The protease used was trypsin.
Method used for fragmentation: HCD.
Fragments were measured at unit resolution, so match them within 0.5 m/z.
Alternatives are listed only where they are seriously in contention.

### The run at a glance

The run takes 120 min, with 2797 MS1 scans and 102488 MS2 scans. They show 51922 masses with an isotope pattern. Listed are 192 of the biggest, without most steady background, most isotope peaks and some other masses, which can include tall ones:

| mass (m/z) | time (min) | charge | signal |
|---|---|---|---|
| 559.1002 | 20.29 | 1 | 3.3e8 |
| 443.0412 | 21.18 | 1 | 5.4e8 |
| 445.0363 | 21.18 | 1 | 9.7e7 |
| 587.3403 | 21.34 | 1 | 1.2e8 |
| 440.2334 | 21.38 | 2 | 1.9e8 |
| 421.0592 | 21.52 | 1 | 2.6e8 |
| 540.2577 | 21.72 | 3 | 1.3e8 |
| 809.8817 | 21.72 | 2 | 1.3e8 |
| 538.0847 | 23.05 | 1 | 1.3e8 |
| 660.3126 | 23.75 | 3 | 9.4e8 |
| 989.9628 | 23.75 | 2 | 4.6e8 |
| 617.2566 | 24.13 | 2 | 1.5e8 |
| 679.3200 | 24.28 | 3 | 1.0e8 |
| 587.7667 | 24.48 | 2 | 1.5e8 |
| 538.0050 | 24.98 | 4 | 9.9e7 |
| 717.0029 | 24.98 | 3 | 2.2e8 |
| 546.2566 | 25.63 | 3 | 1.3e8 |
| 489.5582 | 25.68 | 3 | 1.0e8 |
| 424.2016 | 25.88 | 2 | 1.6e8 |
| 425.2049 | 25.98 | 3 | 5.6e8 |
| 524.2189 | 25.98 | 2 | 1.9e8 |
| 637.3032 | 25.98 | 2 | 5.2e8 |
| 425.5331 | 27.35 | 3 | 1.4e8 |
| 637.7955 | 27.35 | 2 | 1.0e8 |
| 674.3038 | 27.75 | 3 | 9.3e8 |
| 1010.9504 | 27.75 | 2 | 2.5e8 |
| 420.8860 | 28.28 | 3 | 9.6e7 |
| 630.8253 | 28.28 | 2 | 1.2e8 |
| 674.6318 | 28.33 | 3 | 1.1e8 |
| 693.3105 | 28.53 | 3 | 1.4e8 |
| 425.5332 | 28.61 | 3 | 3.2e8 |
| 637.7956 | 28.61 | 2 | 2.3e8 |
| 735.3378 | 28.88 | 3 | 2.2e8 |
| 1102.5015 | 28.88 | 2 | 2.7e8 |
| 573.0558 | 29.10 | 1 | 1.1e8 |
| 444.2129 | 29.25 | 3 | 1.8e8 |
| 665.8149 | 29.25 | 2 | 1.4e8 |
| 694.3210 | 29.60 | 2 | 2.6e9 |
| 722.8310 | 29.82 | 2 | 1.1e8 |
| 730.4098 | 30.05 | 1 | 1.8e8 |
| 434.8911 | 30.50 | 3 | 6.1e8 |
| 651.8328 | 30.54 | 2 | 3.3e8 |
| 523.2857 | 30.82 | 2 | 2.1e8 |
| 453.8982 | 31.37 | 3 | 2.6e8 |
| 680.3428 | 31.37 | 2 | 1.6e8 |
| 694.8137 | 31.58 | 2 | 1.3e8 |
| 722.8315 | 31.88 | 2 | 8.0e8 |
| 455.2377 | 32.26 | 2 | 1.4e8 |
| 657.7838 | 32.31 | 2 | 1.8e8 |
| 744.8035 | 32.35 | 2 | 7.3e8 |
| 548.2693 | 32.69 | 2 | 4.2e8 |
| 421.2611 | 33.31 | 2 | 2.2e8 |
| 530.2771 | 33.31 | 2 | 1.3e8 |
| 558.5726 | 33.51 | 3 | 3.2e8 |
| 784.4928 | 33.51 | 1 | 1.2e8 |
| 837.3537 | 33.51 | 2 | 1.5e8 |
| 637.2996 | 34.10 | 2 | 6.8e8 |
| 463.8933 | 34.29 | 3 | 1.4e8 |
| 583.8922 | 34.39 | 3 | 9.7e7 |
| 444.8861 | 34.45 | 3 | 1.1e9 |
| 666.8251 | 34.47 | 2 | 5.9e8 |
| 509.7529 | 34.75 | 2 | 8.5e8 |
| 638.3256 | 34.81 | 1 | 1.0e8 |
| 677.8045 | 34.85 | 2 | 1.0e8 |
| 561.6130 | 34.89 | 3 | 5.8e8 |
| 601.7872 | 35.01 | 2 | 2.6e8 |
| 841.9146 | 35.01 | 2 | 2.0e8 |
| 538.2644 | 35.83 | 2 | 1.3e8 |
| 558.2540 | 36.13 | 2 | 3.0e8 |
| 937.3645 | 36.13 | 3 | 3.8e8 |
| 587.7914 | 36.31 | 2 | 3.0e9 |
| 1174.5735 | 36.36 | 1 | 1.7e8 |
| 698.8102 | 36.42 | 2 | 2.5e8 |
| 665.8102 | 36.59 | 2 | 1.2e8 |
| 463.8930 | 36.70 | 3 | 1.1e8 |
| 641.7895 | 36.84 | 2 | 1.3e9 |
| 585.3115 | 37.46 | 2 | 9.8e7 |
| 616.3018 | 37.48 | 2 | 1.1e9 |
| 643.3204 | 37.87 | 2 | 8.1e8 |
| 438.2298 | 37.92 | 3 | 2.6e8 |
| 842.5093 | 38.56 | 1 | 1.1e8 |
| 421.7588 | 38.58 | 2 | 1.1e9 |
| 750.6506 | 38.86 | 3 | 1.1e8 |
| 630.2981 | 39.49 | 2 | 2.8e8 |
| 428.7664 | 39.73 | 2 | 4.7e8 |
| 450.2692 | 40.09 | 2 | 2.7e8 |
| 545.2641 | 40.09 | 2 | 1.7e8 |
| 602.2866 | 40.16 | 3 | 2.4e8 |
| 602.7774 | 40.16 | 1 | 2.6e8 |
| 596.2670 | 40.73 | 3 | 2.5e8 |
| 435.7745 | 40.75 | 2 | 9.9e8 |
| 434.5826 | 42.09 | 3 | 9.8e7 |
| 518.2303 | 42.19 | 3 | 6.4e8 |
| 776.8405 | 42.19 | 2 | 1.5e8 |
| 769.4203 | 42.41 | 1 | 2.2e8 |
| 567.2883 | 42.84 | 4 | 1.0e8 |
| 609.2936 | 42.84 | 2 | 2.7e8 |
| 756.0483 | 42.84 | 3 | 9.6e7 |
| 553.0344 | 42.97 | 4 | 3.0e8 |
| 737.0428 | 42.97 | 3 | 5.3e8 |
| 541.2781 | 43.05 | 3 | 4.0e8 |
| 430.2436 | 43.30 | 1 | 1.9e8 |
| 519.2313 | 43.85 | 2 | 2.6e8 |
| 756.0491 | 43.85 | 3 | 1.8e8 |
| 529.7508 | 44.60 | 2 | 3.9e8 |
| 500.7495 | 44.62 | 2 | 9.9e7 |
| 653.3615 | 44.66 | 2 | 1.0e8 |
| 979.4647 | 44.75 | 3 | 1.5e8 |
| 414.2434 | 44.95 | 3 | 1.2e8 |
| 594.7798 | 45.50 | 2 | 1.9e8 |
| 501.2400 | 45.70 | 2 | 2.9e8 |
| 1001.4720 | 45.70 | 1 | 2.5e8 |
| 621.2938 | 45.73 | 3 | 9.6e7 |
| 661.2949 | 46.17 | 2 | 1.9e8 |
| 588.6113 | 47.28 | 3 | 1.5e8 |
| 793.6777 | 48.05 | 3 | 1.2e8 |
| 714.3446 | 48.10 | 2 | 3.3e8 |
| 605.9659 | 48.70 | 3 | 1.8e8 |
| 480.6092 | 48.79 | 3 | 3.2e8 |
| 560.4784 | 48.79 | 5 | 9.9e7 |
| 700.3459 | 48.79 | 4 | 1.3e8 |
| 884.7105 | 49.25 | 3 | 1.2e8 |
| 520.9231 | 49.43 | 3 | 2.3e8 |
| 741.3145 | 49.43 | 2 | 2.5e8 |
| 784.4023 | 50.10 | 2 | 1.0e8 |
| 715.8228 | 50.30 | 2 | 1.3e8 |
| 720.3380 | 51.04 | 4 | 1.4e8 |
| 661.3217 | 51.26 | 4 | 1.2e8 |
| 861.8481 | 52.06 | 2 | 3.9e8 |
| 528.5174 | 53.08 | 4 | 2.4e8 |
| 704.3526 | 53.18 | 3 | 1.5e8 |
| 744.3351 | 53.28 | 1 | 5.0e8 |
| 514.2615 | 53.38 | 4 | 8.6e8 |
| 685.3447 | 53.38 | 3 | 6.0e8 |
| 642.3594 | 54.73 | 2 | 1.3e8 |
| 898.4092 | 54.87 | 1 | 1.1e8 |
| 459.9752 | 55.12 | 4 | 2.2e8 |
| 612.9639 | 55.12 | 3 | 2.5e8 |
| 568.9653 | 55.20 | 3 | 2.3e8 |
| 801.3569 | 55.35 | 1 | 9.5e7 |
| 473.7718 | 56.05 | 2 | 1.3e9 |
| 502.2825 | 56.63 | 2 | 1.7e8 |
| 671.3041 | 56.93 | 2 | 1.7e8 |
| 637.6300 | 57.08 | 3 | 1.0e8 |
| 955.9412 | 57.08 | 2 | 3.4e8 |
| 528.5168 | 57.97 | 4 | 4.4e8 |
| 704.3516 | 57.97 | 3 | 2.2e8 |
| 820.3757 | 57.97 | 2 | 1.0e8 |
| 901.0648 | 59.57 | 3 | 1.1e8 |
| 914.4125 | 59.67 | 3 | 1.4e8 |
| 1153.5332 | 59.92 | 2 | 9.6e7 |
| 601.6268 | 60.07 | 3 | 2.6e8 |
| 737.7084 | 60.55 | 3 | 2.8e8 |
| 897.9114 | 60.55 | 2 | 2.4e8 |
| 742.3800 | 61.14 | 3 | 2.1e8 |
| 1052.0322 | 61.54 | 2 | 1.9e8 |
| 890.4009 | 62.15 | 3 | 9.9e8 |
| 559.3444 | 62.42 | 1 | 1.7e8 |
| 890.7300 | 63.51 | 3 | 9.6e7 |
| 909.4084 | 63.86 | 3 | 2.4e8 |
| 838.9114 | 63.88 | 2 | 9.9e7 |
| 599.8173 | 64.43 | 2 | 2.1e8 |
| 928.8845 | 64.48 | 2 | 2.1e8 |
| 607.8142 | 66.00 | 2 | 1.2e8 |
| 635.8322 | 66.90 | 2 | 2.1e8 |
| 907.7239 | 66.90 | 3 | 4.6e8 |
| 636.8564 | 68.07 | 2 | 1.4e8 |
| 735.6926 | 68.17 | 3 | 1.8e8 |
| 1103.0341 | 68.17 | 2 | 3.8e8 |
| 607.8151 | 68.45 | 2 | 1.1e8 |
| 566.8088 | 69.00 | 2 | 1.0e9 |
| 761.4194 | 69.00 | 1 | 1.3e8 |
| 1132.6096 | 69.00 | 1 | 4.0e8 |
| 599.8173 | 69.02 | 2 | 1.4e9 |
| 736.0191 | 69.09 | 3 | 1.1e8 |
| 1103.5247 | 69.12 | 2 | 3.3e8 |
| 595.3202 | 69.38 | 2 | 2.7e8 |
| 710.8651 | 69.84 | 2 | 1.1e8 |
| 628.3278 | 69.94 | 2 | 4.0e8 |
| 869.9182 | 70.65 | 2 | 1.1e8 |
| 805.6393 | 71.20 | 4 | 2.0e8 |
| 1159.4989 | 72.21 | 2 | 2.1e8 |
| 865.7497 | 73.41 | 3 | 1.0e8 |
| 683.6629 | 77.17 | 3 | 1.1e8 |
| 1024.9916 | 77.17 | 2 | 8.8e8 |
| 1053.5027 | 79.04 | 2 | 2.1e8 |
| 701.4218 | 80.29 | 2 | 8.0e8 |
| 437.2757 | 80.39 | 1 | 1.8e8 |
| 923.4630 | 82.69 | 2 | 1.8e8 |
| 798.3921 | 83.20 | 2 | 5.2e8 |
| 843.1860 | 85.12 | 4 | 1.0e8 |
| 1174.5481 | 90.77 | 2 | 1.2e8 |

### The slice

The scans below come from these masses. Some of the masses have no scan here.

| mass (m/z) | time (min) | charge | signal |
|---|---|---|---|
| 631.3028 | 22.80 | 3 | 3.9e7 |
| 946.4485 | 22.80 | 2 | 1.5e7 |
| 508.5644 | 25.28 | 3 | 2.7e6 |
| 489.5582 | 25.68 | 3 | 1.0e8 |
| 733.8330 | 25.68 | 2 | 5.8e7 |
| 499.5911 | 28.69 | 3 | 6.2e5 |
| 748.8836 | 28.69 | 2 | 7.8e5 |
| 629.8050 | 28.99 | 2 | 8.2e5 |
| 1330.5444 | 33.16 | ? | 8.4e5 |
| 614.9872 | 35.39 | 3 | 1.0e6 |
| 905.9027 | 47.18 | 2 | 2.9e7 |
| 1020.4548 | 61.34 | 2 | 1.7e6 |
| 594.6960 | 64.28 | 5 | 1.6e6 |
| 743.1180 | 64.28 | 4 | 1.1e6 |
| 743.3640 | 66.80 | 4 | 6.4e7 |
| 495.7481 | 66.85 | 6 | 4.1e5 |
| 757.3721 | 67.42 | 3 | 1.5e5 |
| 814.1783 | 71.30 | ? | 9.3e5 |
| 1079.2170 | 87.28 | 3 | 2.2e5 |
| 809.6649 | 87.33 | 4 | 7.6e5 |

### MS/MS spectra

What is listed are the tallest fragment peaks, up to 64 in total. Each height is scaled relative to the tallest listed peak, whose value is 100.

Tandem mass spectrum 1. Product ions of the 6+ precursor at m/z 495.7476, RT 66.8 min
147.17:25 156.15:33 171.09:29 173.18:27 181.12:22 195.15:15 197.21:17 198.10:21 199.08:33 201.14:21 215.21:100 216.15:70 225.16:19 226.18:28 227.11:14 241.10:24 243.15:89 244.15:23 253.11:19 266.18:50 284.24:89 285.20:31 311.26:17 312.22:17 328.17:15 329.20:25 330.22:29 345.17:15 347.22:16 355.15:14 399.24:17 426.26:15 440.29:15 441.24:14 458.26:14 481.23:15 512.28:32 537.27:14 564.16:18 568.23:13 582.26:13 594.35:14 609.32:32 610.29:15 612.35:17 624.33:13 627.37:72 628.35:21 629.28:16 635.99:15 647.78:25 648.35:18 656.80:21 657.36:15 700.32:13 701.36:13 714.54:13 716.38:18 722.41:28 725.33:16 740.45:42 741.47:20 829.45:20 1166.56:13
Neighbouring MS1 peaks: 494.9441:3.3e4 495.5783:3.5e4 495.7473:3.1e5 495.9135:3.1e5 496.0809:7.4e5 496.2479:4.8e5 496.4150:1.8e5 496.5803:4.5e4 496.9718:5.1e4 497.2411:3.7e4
Proposed peptide: IESQENSKLSQEFHSLEDKLDLDHK (confidence 0.99)
Fragment assignments:
147.17 y1
215.21 a2
225.16 b2-H2O
243.15 b2
266.18 y2-H2O
284.24 y2
330.22 b3
399.24 y3
440.29 b4-H2O
458.26 b4
512.28 y4
609.32 y5-H2O
627.37 y5
628.35 y5 isotope
725.33 y12++
740.45 y6
741.47 y6 isotope
829.45 b14++

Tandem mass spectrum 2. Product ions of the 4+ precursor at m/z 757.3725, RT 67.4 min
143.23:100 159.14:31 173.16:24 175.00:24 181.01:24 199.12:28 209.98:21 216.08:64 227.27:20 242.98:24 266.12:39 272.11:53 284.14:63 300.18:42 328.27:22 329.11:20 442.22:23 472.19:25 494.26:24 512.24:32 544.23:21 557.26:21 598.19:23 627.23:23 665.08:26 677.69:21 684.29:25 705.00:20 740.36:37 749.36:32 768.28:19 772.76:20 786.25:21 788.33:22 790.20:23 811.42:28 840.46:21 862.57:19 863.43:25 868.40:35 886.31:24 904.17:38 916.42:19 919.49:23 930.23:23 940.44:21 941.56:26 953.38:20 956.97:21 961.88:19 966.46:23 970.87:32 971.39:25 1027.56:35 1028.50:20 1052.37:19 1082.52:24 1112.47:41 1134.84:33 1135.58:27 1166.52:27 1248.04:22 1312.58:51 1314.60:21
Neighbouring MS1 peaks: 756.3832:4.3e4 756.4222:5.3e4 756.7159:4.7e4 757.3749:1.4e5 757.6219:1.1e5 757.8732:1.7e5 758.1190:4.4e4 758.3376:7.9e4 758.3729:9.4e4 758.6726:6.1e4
Proposed peptide: (+57.02)-IESQENSKLSQEFHSLEDKLDLDHK (confidence 0.35); IE(+57.02)SQENSKLSQEFHSLEDKLDLDHK (confidence 0.25); IESQENSK(+57.02)LSQEFHSLEDKLDLDHK (confidence 0.05); something else (confidence 0.35)
The fragments leave the site open.
Fragment assignments under the best match:
266.12 y2-H2O
272.11 a2
284.14 y2
300.18 b2
494.26 y4-H2O
512.24 y4
544.23 b9++
627.23 y5
740.36 y6
863.43 y14++
868.40 y7
966.46 y8-NH3
970.87 y16++
1027.56 y17++
1082.52 y18-H2O++
1112.47 y9
1312.58 y11
1314.60 b22++

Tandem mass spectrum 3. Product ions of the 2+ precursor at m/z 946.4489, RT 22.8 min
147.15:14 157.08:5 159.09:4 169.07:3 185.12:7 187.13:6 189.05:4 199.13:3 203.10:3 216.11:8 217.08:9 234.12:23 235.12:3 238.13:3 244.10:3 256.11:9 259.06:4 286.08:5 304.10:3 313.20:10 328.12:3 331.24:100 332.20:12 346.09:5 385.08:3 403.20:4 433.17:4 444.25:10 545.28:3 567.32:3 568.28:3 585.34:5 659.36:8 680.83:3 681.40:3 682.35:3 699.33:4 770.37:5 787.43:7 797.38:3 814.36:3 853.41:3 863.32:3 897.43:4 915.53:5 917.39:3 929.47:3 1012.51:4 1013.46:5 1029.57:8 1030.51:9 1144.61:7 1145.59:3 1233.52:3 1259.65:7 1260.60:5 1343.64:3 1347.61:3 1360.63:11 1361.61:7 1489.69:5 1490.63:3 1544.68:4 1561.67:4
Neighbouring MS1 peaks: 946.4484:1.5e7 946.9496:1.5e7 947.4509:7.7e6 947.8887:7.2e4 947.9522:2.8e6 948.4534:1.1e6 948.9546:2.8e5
Proposed peptide: VSSEETDDNKQNTLPSK (confidence 0.99)
Fragment assignments:
147.15 y1
159.09 a2
169.07 b2-H2O
187.13 b2
216.11 y2-H2O
217.08 y2-NH3
234.12 y2
256.11 b3-H2O
313.20 y3-H2O
331.24 y3
385.08 b4-H2O
403.20 b4
444.25 y4
545.28 y5
659.36 y6
680.83 y12++
770.37 y7-NH3
787.43 y7
853.41 y15++
863.32 b8
915.53 y8
1012.51 y9-NH3
1029.57 y9
1144.61 y10
1145.59 y10 isotope
1233.52 b11
1259.65 y11
1260.60 y11 isotope
1343.64 y12-NH3
1347.61 b12
1360.63 y12
1361.61 y12 isotope
1489.69 y13
1490.63 y13 isotope
1544.68 b14-NH3
1561.67 b14

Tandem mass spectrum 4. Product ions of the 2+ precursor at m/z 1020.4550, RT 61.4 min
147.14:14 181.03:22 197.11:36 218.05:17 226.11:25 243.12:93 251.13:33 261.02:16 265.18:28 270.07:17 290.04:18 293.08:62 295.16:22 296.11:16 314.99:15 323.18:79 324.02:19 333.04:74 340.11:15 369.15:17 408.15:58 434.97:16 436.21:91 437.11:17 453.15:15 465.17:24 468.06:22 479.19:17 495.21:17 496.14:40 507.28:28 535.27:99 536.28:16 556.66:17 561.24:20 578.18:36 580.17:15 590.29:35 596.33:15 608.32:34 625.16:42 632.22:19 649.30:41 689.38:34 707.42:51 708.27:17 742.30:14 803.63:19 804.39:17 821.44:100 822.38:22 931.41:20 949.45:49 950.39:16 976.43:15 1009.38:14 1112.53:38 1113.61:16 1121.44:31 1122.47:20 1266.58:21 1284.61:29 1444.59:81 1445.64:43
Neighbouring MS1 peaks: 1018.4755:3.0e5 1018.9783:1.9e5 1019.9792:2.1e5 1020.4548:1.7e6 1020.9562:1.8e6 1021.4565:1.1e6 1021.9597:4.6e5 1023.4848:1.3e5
Proposed peptide: ATPPQIVNGDQYC(+57.02)GDYEL (confidence 0.99)
Fragment assignments:
243.12 y2-H2O
261.02 y2
270.07 b3
495.21 b5
578.18 y5-H2O
590.29 b6-H2O
596.33 y5
608.32 b6
689.38 b7-H2O
707.42 b7
708.27 b7 isotope
821.44 b8
822.38 b8 isotope
976.43 b10-NH3
1121.44 b11
1122.47 b11 isotope
1266.58 b12-H2O
1284.61 b12
1444.59 b13
1445.64 b13 isotope

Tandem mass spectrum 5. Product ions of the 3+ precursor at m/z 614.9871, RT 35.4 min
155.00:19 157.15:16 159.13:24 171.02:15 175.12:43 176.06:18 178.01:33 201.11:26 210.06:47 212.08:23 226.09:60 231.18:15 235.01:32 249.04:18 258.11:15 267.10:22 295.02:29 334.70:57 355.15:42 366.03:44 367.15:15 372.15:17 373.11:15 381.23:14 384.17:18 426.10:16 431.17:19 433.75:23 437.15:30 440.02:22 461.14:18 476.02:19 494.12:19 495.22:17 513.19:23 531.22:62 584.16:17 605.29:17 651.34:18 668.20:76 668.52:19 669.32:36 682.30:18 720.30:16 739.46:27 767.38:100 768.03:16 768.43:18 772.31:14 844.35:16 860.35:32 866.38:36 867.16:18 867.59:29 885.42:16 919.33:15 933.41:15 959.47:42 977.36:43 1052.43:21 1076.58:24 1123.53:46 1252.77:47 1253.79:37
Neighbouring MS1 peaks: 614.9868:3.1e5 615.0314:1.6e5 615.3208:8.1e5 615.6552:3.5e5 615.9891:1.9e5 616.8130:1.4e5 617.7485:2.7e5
Proposed peptide: VEHPQEASVVVHQVER (confidence 0.99)
Fragment assignments:
175.12 y1
201.11 a2
334.70 y5++
366.03 b3
367.15 b3 isotope
384.17 y6++
433.75 y7++
440.02 b8++
461.14 y12+++
513.19 y4-H2O
531.22 y4
668.20 y5
720.30 b6
739.46 y13++
767.38 y6
860.35 b8-H2O
866.38 y7
977.36 b9
1052.43 y9
1076.58 b10
1123.53 y10

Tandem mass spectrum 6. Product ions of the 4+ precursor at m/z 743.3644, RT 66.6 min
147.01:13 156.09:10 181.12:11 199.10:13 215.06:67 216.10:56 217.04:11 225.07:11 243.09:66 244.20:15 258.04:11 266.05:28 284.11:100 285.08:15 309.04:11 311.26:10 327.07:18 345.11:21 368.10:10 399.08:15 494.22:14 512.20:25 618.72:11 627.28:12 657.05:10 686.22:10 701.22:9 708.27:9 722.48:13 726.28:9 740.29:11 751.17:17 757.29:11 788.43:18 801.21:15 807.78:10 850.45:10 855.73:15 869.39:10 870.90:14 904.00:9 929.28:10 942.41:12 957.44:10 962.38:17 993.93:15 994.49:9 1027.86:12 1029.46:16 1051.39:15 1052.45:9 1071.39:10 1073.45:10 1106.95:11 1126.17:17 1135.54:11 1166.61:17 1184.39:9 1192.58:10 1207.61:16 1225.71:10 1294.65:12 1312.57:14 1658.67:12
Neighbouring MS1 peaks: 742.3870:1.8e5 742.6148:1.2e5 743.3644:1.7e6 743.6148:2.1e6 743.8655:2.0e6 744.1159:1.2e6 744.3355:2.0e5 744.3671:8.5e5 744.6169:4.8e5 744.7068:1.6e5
Compared with scan 1, this peptide measures about 0.99 Da heavier. Shared peaks include that scan's b2, y1, y2, y3, y4, y5 and y6.
Proposed peptide: IESQENSKLSQ(+0.98)EFHSLEDKLDLDHK (confidence 0.75); something else (confidence 0.25)
Fragment assignments:
147.01 y1
215.06 a2
225.07 b2-H2O
243.09 b2
266.05 y2-H2O
284.11 y2
399.08 y3
494.22 y4-H2O
512.20 y4
627.28 y5
701.22 b6
740.29 y6
788.43 b7
850.45 y7-H2O
962.38 y16-H2O++
994.49 b17++
1027.86 y17++
1029.46 b9
1106.95 b19-H2O++
1135.54 y19++
1192.58 y20++
1207.61 y10-H2O
1225.71 y10
1294.65 y11-H2O
1312.57 y11
1658.67 b14

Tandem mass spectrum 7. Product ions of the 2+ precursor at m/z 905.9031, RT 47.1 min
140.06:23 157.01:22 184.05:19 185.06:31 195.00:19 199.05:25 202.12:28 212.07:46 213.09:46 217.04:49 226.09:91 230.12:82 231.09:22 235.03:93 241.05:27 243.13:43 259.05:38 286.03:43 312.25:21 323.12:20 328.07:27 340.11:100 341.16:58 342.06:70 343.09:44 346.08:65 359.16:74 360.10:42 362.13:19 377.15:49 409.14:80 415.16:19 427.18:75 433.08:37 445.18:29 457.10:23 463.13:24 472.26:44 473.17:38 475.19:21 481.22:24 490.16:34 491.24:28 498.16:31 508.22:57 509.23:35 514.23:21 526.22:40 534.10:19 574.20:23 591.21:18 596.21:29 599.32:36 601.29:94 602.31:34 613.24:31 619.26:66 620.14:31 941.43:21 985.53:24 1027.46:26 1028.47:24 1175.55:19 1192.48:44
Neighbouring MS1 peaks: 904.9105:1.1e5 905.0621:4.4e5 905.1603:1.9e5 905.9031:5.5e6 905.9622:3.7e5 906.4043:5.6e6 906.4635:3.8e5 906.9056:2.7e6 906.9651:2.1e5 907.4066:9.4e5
Proposed peptide: QTFLEPQNSVSSEETD (confidence 0.90)
Fragment assignments:
202.12 a2
212.07 b2-H2O
213.09 b2-NH3
230.12 b2
235.03 y2
359.16 b3-H2O
377.15 b3
472.26 b4-H2O
475.19 y4-H2O
490.16 b4
591.21 a5
601.29 b5-H2O
602.31 b5-H2O isotope
619.26 b5
620.14 b5 isotope
941.43 b8-NH3
1027.46 b9-H2O
1192.48 y11

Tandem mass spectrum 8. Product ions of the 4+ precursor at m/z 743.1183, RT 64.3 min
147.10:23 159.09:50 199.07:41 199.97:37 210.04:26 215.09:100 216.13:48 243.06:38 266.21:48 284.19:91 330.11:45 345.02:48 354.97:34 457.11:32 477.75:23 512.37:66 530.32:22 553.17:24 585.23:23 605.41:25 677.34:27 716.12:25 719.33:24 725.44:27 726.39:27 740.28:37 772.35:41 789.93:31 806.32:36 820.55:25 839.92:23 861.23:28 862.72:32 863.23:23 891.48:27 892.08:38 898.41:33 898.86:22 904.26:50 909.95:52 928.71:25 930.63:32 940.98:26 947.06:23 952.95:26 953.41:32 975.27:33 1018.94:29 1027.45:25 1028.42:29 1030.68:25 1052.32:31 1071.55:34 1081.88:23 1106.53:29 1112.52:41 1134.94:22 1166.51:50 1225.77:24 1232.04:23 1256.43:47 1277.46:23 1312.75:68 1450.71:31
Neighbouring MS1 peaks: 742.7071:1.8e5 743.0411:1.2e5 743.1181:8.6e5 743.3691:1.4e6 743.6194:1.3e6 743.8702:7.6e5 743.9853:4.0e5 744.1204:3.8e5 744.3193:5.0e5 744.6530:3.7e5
Same neutral mass as scan 1, at another charge, but 3 min earlier. Recurring here: that scan's b2, b3, y1, y2, y4, y6 and y12++.
Proposed peptide: IESQENSKLSQEFHSLEDKLDLDHK (confidence 0.99)
Fragment assignments:
147.10 y1
215.09 a2
243.06 b2
266.21 y2-H2O
284.19 y2
330.11 b3
512.37 y4
725.44 y12++
740.28 y6
863.23 y14++
898.41 b8-H2O
909.95 y23+++
952.95 y24+++
1018.94 y17-NH3++ or y17-H2O++
1027.45 y17++
1106.53 b19-H2O++
1112.52 y9
1134.94 y19++
1225.77 y10
1256.43 y21++
1277.46 b22-H2O++ or b22-NH3++
1312.75 y11

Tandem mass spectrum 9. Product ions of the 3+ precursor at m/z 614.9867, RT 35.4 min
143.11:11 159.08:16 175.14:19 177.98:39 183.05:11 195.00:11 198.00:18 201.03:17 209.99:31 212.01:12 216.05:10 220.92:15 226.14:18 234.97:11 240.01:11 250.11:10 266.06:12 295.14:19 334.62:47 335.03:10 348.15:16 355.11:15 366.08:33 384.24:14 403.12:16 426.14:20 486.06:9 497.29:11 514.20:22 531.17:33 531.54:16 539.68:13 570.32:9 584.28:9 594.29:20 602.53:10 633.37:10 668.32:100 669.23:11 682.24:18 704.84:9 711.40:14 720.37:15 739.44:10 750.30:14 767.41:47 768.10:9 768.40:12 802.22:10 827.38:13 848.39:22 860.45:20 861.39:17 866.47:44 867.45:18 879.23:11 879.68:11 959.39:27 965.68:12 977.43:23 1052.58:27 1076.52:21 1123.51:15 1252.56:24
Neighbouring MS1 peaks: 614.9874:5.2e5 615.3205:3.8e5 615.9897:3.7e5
The same precursor as scan 5 and at about the same time. Recurring here: that scan's y5, y5++, y6, y6++, y7, y9, y10 and y13++.
Proposed peptide: VEHPQEASVVVHQVER (confidence 0.99)
Fragment assignments:
175.14 y1
201.03 a2
334.62 y5++
348.15 b3-H2O
366.08 b3
384.24 y6++
403.12 y3
514.20 y4-NH3 or b14+++
531.17 y4
668.32 y5
669.23 y5 isotope
720.37 b6
739.44 y13++
767.41 y6
866.47 y7
867.45 y7 isotope
959.39 b9-H2O
977.43 b9
1052.58 y9
1076.52 b10
1123.51 y10
1252.56 y11

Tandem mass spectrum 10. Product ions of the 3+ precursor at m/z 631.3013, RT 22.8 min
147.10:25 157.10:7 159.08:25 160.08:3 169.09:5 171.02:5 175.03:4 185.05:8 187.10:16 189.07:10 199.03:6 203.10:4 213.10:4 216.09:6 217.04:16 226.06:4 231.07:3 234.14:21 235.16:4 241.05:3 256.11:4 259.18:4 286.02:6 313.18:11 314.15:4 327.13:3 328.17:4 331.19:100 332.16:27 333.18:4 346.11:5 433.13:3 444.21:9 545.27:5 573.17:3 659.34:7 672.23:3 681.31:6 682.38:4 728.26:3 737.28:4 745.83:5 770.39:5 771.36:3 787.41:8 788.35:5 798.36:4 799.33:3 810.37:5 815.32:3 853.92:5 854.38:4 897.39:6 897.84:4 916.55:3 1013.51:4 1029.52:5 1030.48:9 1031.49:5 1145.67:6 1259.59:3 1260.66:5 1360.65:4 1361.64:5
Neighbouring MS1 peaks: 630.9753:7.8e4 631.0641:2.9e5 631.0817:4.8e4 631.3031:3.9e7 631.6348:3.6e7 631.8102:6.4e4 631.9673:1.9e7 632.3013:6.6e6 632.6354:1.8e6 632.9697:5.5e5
The same neutral mass as scan 3, in a different charge state and at about the same time. Shared peaks include scan 3's y3, y4, y5, y6, y7, y9, y11 and y12.
Proposed peptide: VSSEETDDNKQNTLPSK (confidence 0.99)
Fragment assignments:
147.10 y1
159.08 a2
169.09 b2-H2O
187.10 b2
216.09 y2-H2O
217.04 y2-NH3
234.14 y2
256.11 b3-H2O
313.18 y3-H2O
331.19 y3
444.21 y4
545.27 y5
659.34 y6
770.39 y7-NH3
771.36 y7-NH3 isotope
787.41 y7
788.35 y7 isotope
1029.52 y9
1259.59 y11
1360.65 y12

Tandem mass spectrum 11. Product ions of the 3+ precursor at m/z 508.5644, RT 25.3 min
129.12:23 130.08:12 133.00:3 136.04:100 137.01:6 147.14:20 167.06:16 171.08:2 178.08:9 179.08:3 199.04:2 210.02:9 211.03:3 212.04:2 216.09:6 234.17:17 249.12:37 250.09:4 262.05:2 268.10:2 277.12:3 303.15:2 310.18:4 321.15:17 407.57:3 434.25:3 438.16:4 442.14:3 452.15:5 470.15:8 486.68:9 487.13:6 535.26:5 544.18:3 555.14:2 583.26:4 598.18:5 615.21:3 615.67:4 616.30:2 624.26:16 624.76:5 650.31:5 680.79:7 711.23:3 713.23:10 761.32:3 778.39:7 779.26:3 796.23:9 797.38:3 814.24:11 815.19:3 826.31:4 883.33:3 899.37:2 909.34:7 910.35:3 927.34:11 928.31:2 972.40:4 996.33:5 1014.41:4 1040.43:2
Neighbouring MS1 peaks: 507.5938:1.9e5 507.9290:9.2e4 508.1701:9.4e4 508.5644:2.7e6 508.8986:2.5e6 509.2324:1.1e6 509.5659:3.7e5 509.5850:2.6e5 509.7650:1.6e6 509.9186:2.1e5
Proposed peptide: YIC(+57.02)DH(+57.02)QDTLSSK (confidence 0.70); something else (confidence 0.30)
Fragment assignments:
129.12 y1-H2O
136.04 imm. Y
147.14 y1
216.09 y2-H2O
234.17 y2
249.12 a2
277.12 b2
303.15 y3-H2O
321.15 y3
434.25 y4
624.26 y10++
650.31 y6
778.39 y7
779.26 y7 isotope

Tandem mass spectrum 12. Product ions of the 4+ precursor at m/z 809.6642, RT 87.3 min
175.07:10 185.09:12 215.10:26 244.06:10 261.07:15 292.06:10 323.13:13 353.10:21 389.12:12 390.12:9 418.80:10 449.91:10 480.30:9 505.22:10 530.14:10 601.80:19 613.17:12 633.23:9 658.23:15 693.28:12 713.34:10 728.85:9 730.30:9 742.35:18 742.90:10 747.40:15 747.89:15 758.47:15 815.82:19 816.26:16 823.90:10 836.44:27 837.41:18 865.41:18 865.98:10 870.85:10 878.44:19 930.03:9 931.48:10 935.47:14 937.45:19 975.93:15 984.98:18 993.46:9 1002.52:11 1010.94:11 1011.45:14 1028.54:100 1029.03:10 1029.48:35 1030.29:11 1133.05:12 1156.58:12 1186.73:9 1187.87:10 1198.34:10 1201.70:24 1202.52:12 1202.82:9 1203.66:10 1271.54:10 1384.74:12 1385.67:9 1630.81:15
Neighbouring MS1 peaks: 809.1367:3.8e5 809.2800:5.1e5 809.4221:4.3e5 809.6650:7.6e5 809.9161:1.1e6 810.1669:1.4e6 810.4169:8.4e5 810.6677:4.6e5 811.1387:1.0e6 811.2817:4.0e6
Proposed peptide: ELQFLVLENEYQVFVNNKPIC(+57.02)QFAHR (confidence 0.99)
Fragment assignments:
175.07 y1
215.10 a2
353.10 b3-H2O
530.14 y4
658.23 y5
713.34 b6-NH3
730.30 b6
742.35 y12++
815.82 y13++
836.44 y20+++
865.41 y14++
931.48 y7
1010.94 y16++
1028.54 y8
1133.05 y18++
1156.58 y9
1384.74 y11
1385.67 y11 isotope
1630.81 y13

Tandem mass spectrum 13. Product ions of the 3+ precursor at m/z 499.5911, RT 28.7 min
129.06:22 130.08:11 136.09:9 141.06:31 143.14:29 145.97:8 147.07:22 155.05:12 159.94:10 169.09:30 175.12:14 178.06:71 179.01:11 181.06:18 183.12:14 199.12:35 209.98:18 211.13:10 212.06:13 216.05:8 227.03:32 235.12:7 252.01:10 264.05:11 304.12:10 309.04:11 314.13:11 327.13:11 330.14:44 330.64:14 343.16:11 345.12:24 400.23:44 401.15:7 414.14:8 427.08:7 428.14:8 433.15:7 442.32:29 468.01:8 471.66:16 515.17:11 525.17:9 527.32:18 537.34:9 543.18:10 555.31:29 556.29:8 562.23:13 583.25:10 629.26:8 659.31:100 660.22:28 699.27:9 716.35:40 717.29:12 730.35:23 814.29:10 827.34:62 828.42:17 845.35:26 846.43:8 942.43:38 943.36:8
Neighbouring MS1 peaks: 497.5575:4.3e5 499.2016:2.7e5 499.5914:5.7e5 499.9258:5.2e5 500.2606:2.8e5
Proposed peptide: KSEPIPESNDGPVK (confidence 0.99)
Fragment assignments:
129.06 y1-H2O
147.07 y1
199.12 b2-NH3
216.05 b2
327.13 b3-H2O or b6++
343.16 y3
345.12 b3
400.23 y4
401.15 y4 isotope
442.32 b4
471.66 y9++
515.17 y5
527.32 a5
555.31 b5
556.29 b5 isotope
629.26 y6
699.27 y7-NH3
716.35 y7
717.29 y7 isotope
845.35 y8
846.43 y8 isotope
942.43 y9
943.36 y9 isotope

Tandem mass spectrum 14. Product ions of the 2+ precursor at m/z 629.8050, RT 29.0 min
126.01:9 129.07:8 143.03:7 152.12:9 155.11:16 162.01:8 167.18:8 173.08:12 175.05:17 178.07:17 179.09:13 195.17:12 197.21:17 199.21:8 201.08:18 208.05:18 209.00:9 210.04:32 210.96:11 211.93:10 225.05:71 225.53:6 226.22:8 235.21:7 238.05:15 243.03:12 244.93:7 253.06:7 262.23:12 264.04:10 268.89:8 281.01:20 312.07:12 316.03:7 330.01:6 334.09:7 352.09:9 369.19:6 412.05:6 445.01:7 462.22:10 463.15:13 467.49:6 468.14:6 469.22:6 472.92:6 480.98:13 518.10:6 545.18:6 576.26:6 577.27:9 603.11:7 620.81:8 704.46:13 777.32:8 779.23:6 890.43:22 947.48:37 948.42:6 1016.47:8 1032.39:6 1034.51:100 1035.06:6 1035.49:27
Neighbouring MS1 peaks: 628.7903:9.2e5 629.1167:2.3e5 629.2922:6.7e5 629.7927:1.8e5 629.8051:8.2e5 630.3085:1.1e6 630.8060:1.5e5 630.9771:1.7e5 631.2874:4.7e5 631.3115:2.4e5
Proposed peptide: SHSGGELESLSR (confidence 0.99)
Fragment assignments:
175.05 y1
197.21 a2
208.05 b2-NH3
225.05 b2
262.23 y2
312.07 b3
369.19 b4
462.22 y4
577.27 y11-H2O++
620.81 precursor-H2O++
704.46 y6
779.23 b8-H2O
890.43 y8
947.48 y9
948.42 y9 isotope
1016.47 y10-H2O
1034.51 y10

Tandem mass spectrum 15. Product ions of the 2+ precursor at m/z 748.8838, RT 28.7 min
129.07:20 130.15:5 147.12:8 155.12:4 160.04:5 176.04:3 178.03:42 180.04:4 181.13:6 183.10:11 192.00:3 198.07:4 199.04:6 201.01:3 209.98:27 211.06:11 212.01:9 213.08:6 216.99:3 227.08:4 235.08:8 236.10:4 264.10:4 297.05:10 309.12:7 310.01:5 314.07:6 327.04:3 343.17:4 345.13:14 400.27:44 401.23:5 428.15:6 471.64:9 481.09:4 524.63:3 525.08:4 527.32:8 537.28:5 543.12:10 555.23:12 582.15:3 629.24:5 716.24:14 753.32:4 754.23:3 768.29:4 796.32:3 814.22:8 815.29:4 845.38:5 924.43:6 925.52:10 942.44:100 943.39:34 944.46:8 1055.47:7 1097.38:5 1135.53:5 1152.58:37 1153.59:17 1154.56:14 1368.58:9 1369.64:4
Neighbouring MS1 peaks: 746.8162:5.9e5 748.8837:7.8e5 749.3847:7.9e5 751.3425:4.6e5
The same neutral mass as scan 13, in a different charge state and at about the same time. Shared peaks include that scan's y1, y3, y4, y6, y7, y8, y9 and y9++.
Proposed peptide: KSEPIPESNDGPVK (confidence 0.99)
Fragment assignments:
129.07 y1-H2O
147.12 y1
198.07 b2-H2O
199.04 b2-NH3
343.17 y3
345.13 b3
400.27 y4
401.23 y4 isotope
471.64 y9++
527.32 a5
537.28 b5-H2O
555.23 b5
629.24 y6
716.24 y7
845.38 y8
924.43 y9-H2O
942.44 y9
943.39 y9 isotope
1055.47 y10
1097.38 b10
1135.53 y11-NH3
1152.58 y11
1153.59 y11 isotope
1154.56 b11
1368.58 y13
1369.64 y13 isotope

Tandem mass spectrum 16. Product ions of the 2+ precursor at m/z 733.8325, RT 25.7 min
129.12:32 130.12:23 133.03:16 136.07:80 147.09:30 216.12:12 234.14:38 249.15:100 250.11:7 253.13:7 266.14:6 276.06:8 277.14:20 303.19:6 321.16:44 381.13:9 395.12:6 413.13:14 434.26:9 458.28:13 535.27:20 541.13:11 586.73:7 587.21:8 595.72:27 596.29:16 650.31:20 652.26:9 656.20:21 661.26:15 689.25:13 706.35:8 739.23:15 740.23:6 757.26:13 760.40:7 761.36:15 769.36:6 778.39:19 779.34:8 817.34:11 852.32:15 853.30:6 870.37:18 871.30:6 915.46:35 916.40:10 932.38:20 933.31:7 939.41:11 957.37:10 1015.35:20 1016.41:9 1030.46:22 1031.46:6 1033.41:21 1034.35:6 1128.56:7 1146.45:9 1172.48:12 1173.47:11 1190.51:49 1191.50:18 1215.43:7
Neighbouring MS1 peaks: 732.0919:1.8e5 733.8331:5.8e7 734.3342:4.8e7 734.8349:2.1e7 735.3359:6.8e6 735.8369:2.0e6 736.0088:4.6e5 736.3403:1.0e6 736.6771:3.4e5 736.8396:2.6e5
Proposed peptide: YIC(+57.02)DHQDTLSSK (confidence 0.99)
Fragment assignments:
129.12 y1-H2O
147.09 y1
216.12 y2-H2O
234.14 y2
249.15 a2
277.14 b2
303.19 y3-H2O
321.16 y3
434.26 y4
535.27 y5
586.73 y10-H2O++
595.72 y10++
650.31 y6
661.26 a5
689.25 b5
760.40 y7-H2O
761.36 y7-NH3
778.39 y7
779.34 y7 isotope
817.34 b6
915.46 y8
916.40 y8 isotope
932.38 b7
933.31 b7 isotope
1015.35 b8-H2O
1030.46 y9
1031.46 y9 isotope
1033.41 b8
1034.35 b8 isotope
1128.56 b9-H2O
1146.45 b9
1172.48 y10-H2O
1190.51 y10
1191.50 y10 isotope
1215.43 b10-H2O

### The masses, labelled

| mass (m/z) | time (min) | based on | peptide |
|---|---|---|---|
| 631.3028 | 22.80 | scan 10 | VSSEETDDNKQNTLPSK |
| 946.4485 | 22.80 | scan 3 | VSSEETDDNKQNTLPSK |
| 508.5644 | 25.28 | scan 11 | YIC(+57.02)DH(+57.02)QDTLSSK (uncertain) |
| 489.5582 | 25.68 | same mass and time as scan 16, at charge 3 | YIC(+57.02)DHQDTLSSK |
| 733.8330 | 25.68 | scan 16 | YIC(+57.02)DHQDTLSSK |
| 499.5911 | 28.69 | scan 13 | KSEPIPESNDGPVK |
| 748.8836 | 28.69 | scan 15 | KSEPIPESNDGPVK |
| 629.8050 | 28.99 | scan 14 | SHSGGELESLSR |
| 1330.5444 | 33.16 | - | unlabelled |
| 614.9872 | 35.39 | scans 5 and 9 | VEHPQEASVVVHQVER |
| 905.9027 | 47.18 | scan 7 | QTFLEPQNSVSSEETD |
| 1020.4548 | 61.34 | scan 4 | ATPPQIVNGDQYC(+57.02)GDYEL |
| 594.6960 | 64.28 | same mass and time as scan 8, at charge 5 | IESQENSKLSQEFHSLEDKLDLDHK |
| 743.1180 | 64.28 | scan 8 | IESQENSKLSQEFHSLEDKLDLDHK |
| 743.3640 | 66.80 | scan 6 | IESQENSKLSQ(+0.98)EFHSLEDKLDLDHK (uncertain) |
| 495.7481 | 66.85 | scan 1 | IESQENSKLSQEFHSLEDKLDLDHK |
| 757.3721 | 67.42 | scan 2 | (+57.02)-IESQENSKLSQEFHSLEDKLDLDHK (only a guess) |
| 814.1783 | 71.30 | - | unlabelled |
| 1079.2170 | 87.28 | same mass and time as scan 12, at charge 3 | ELQFLVLENEYQVFVNNKPIC(+57.02)QFAHR |
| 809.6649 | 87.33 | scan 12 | ELQFLVLENEYQVFVNNKPIC(+57.02)QFAHR |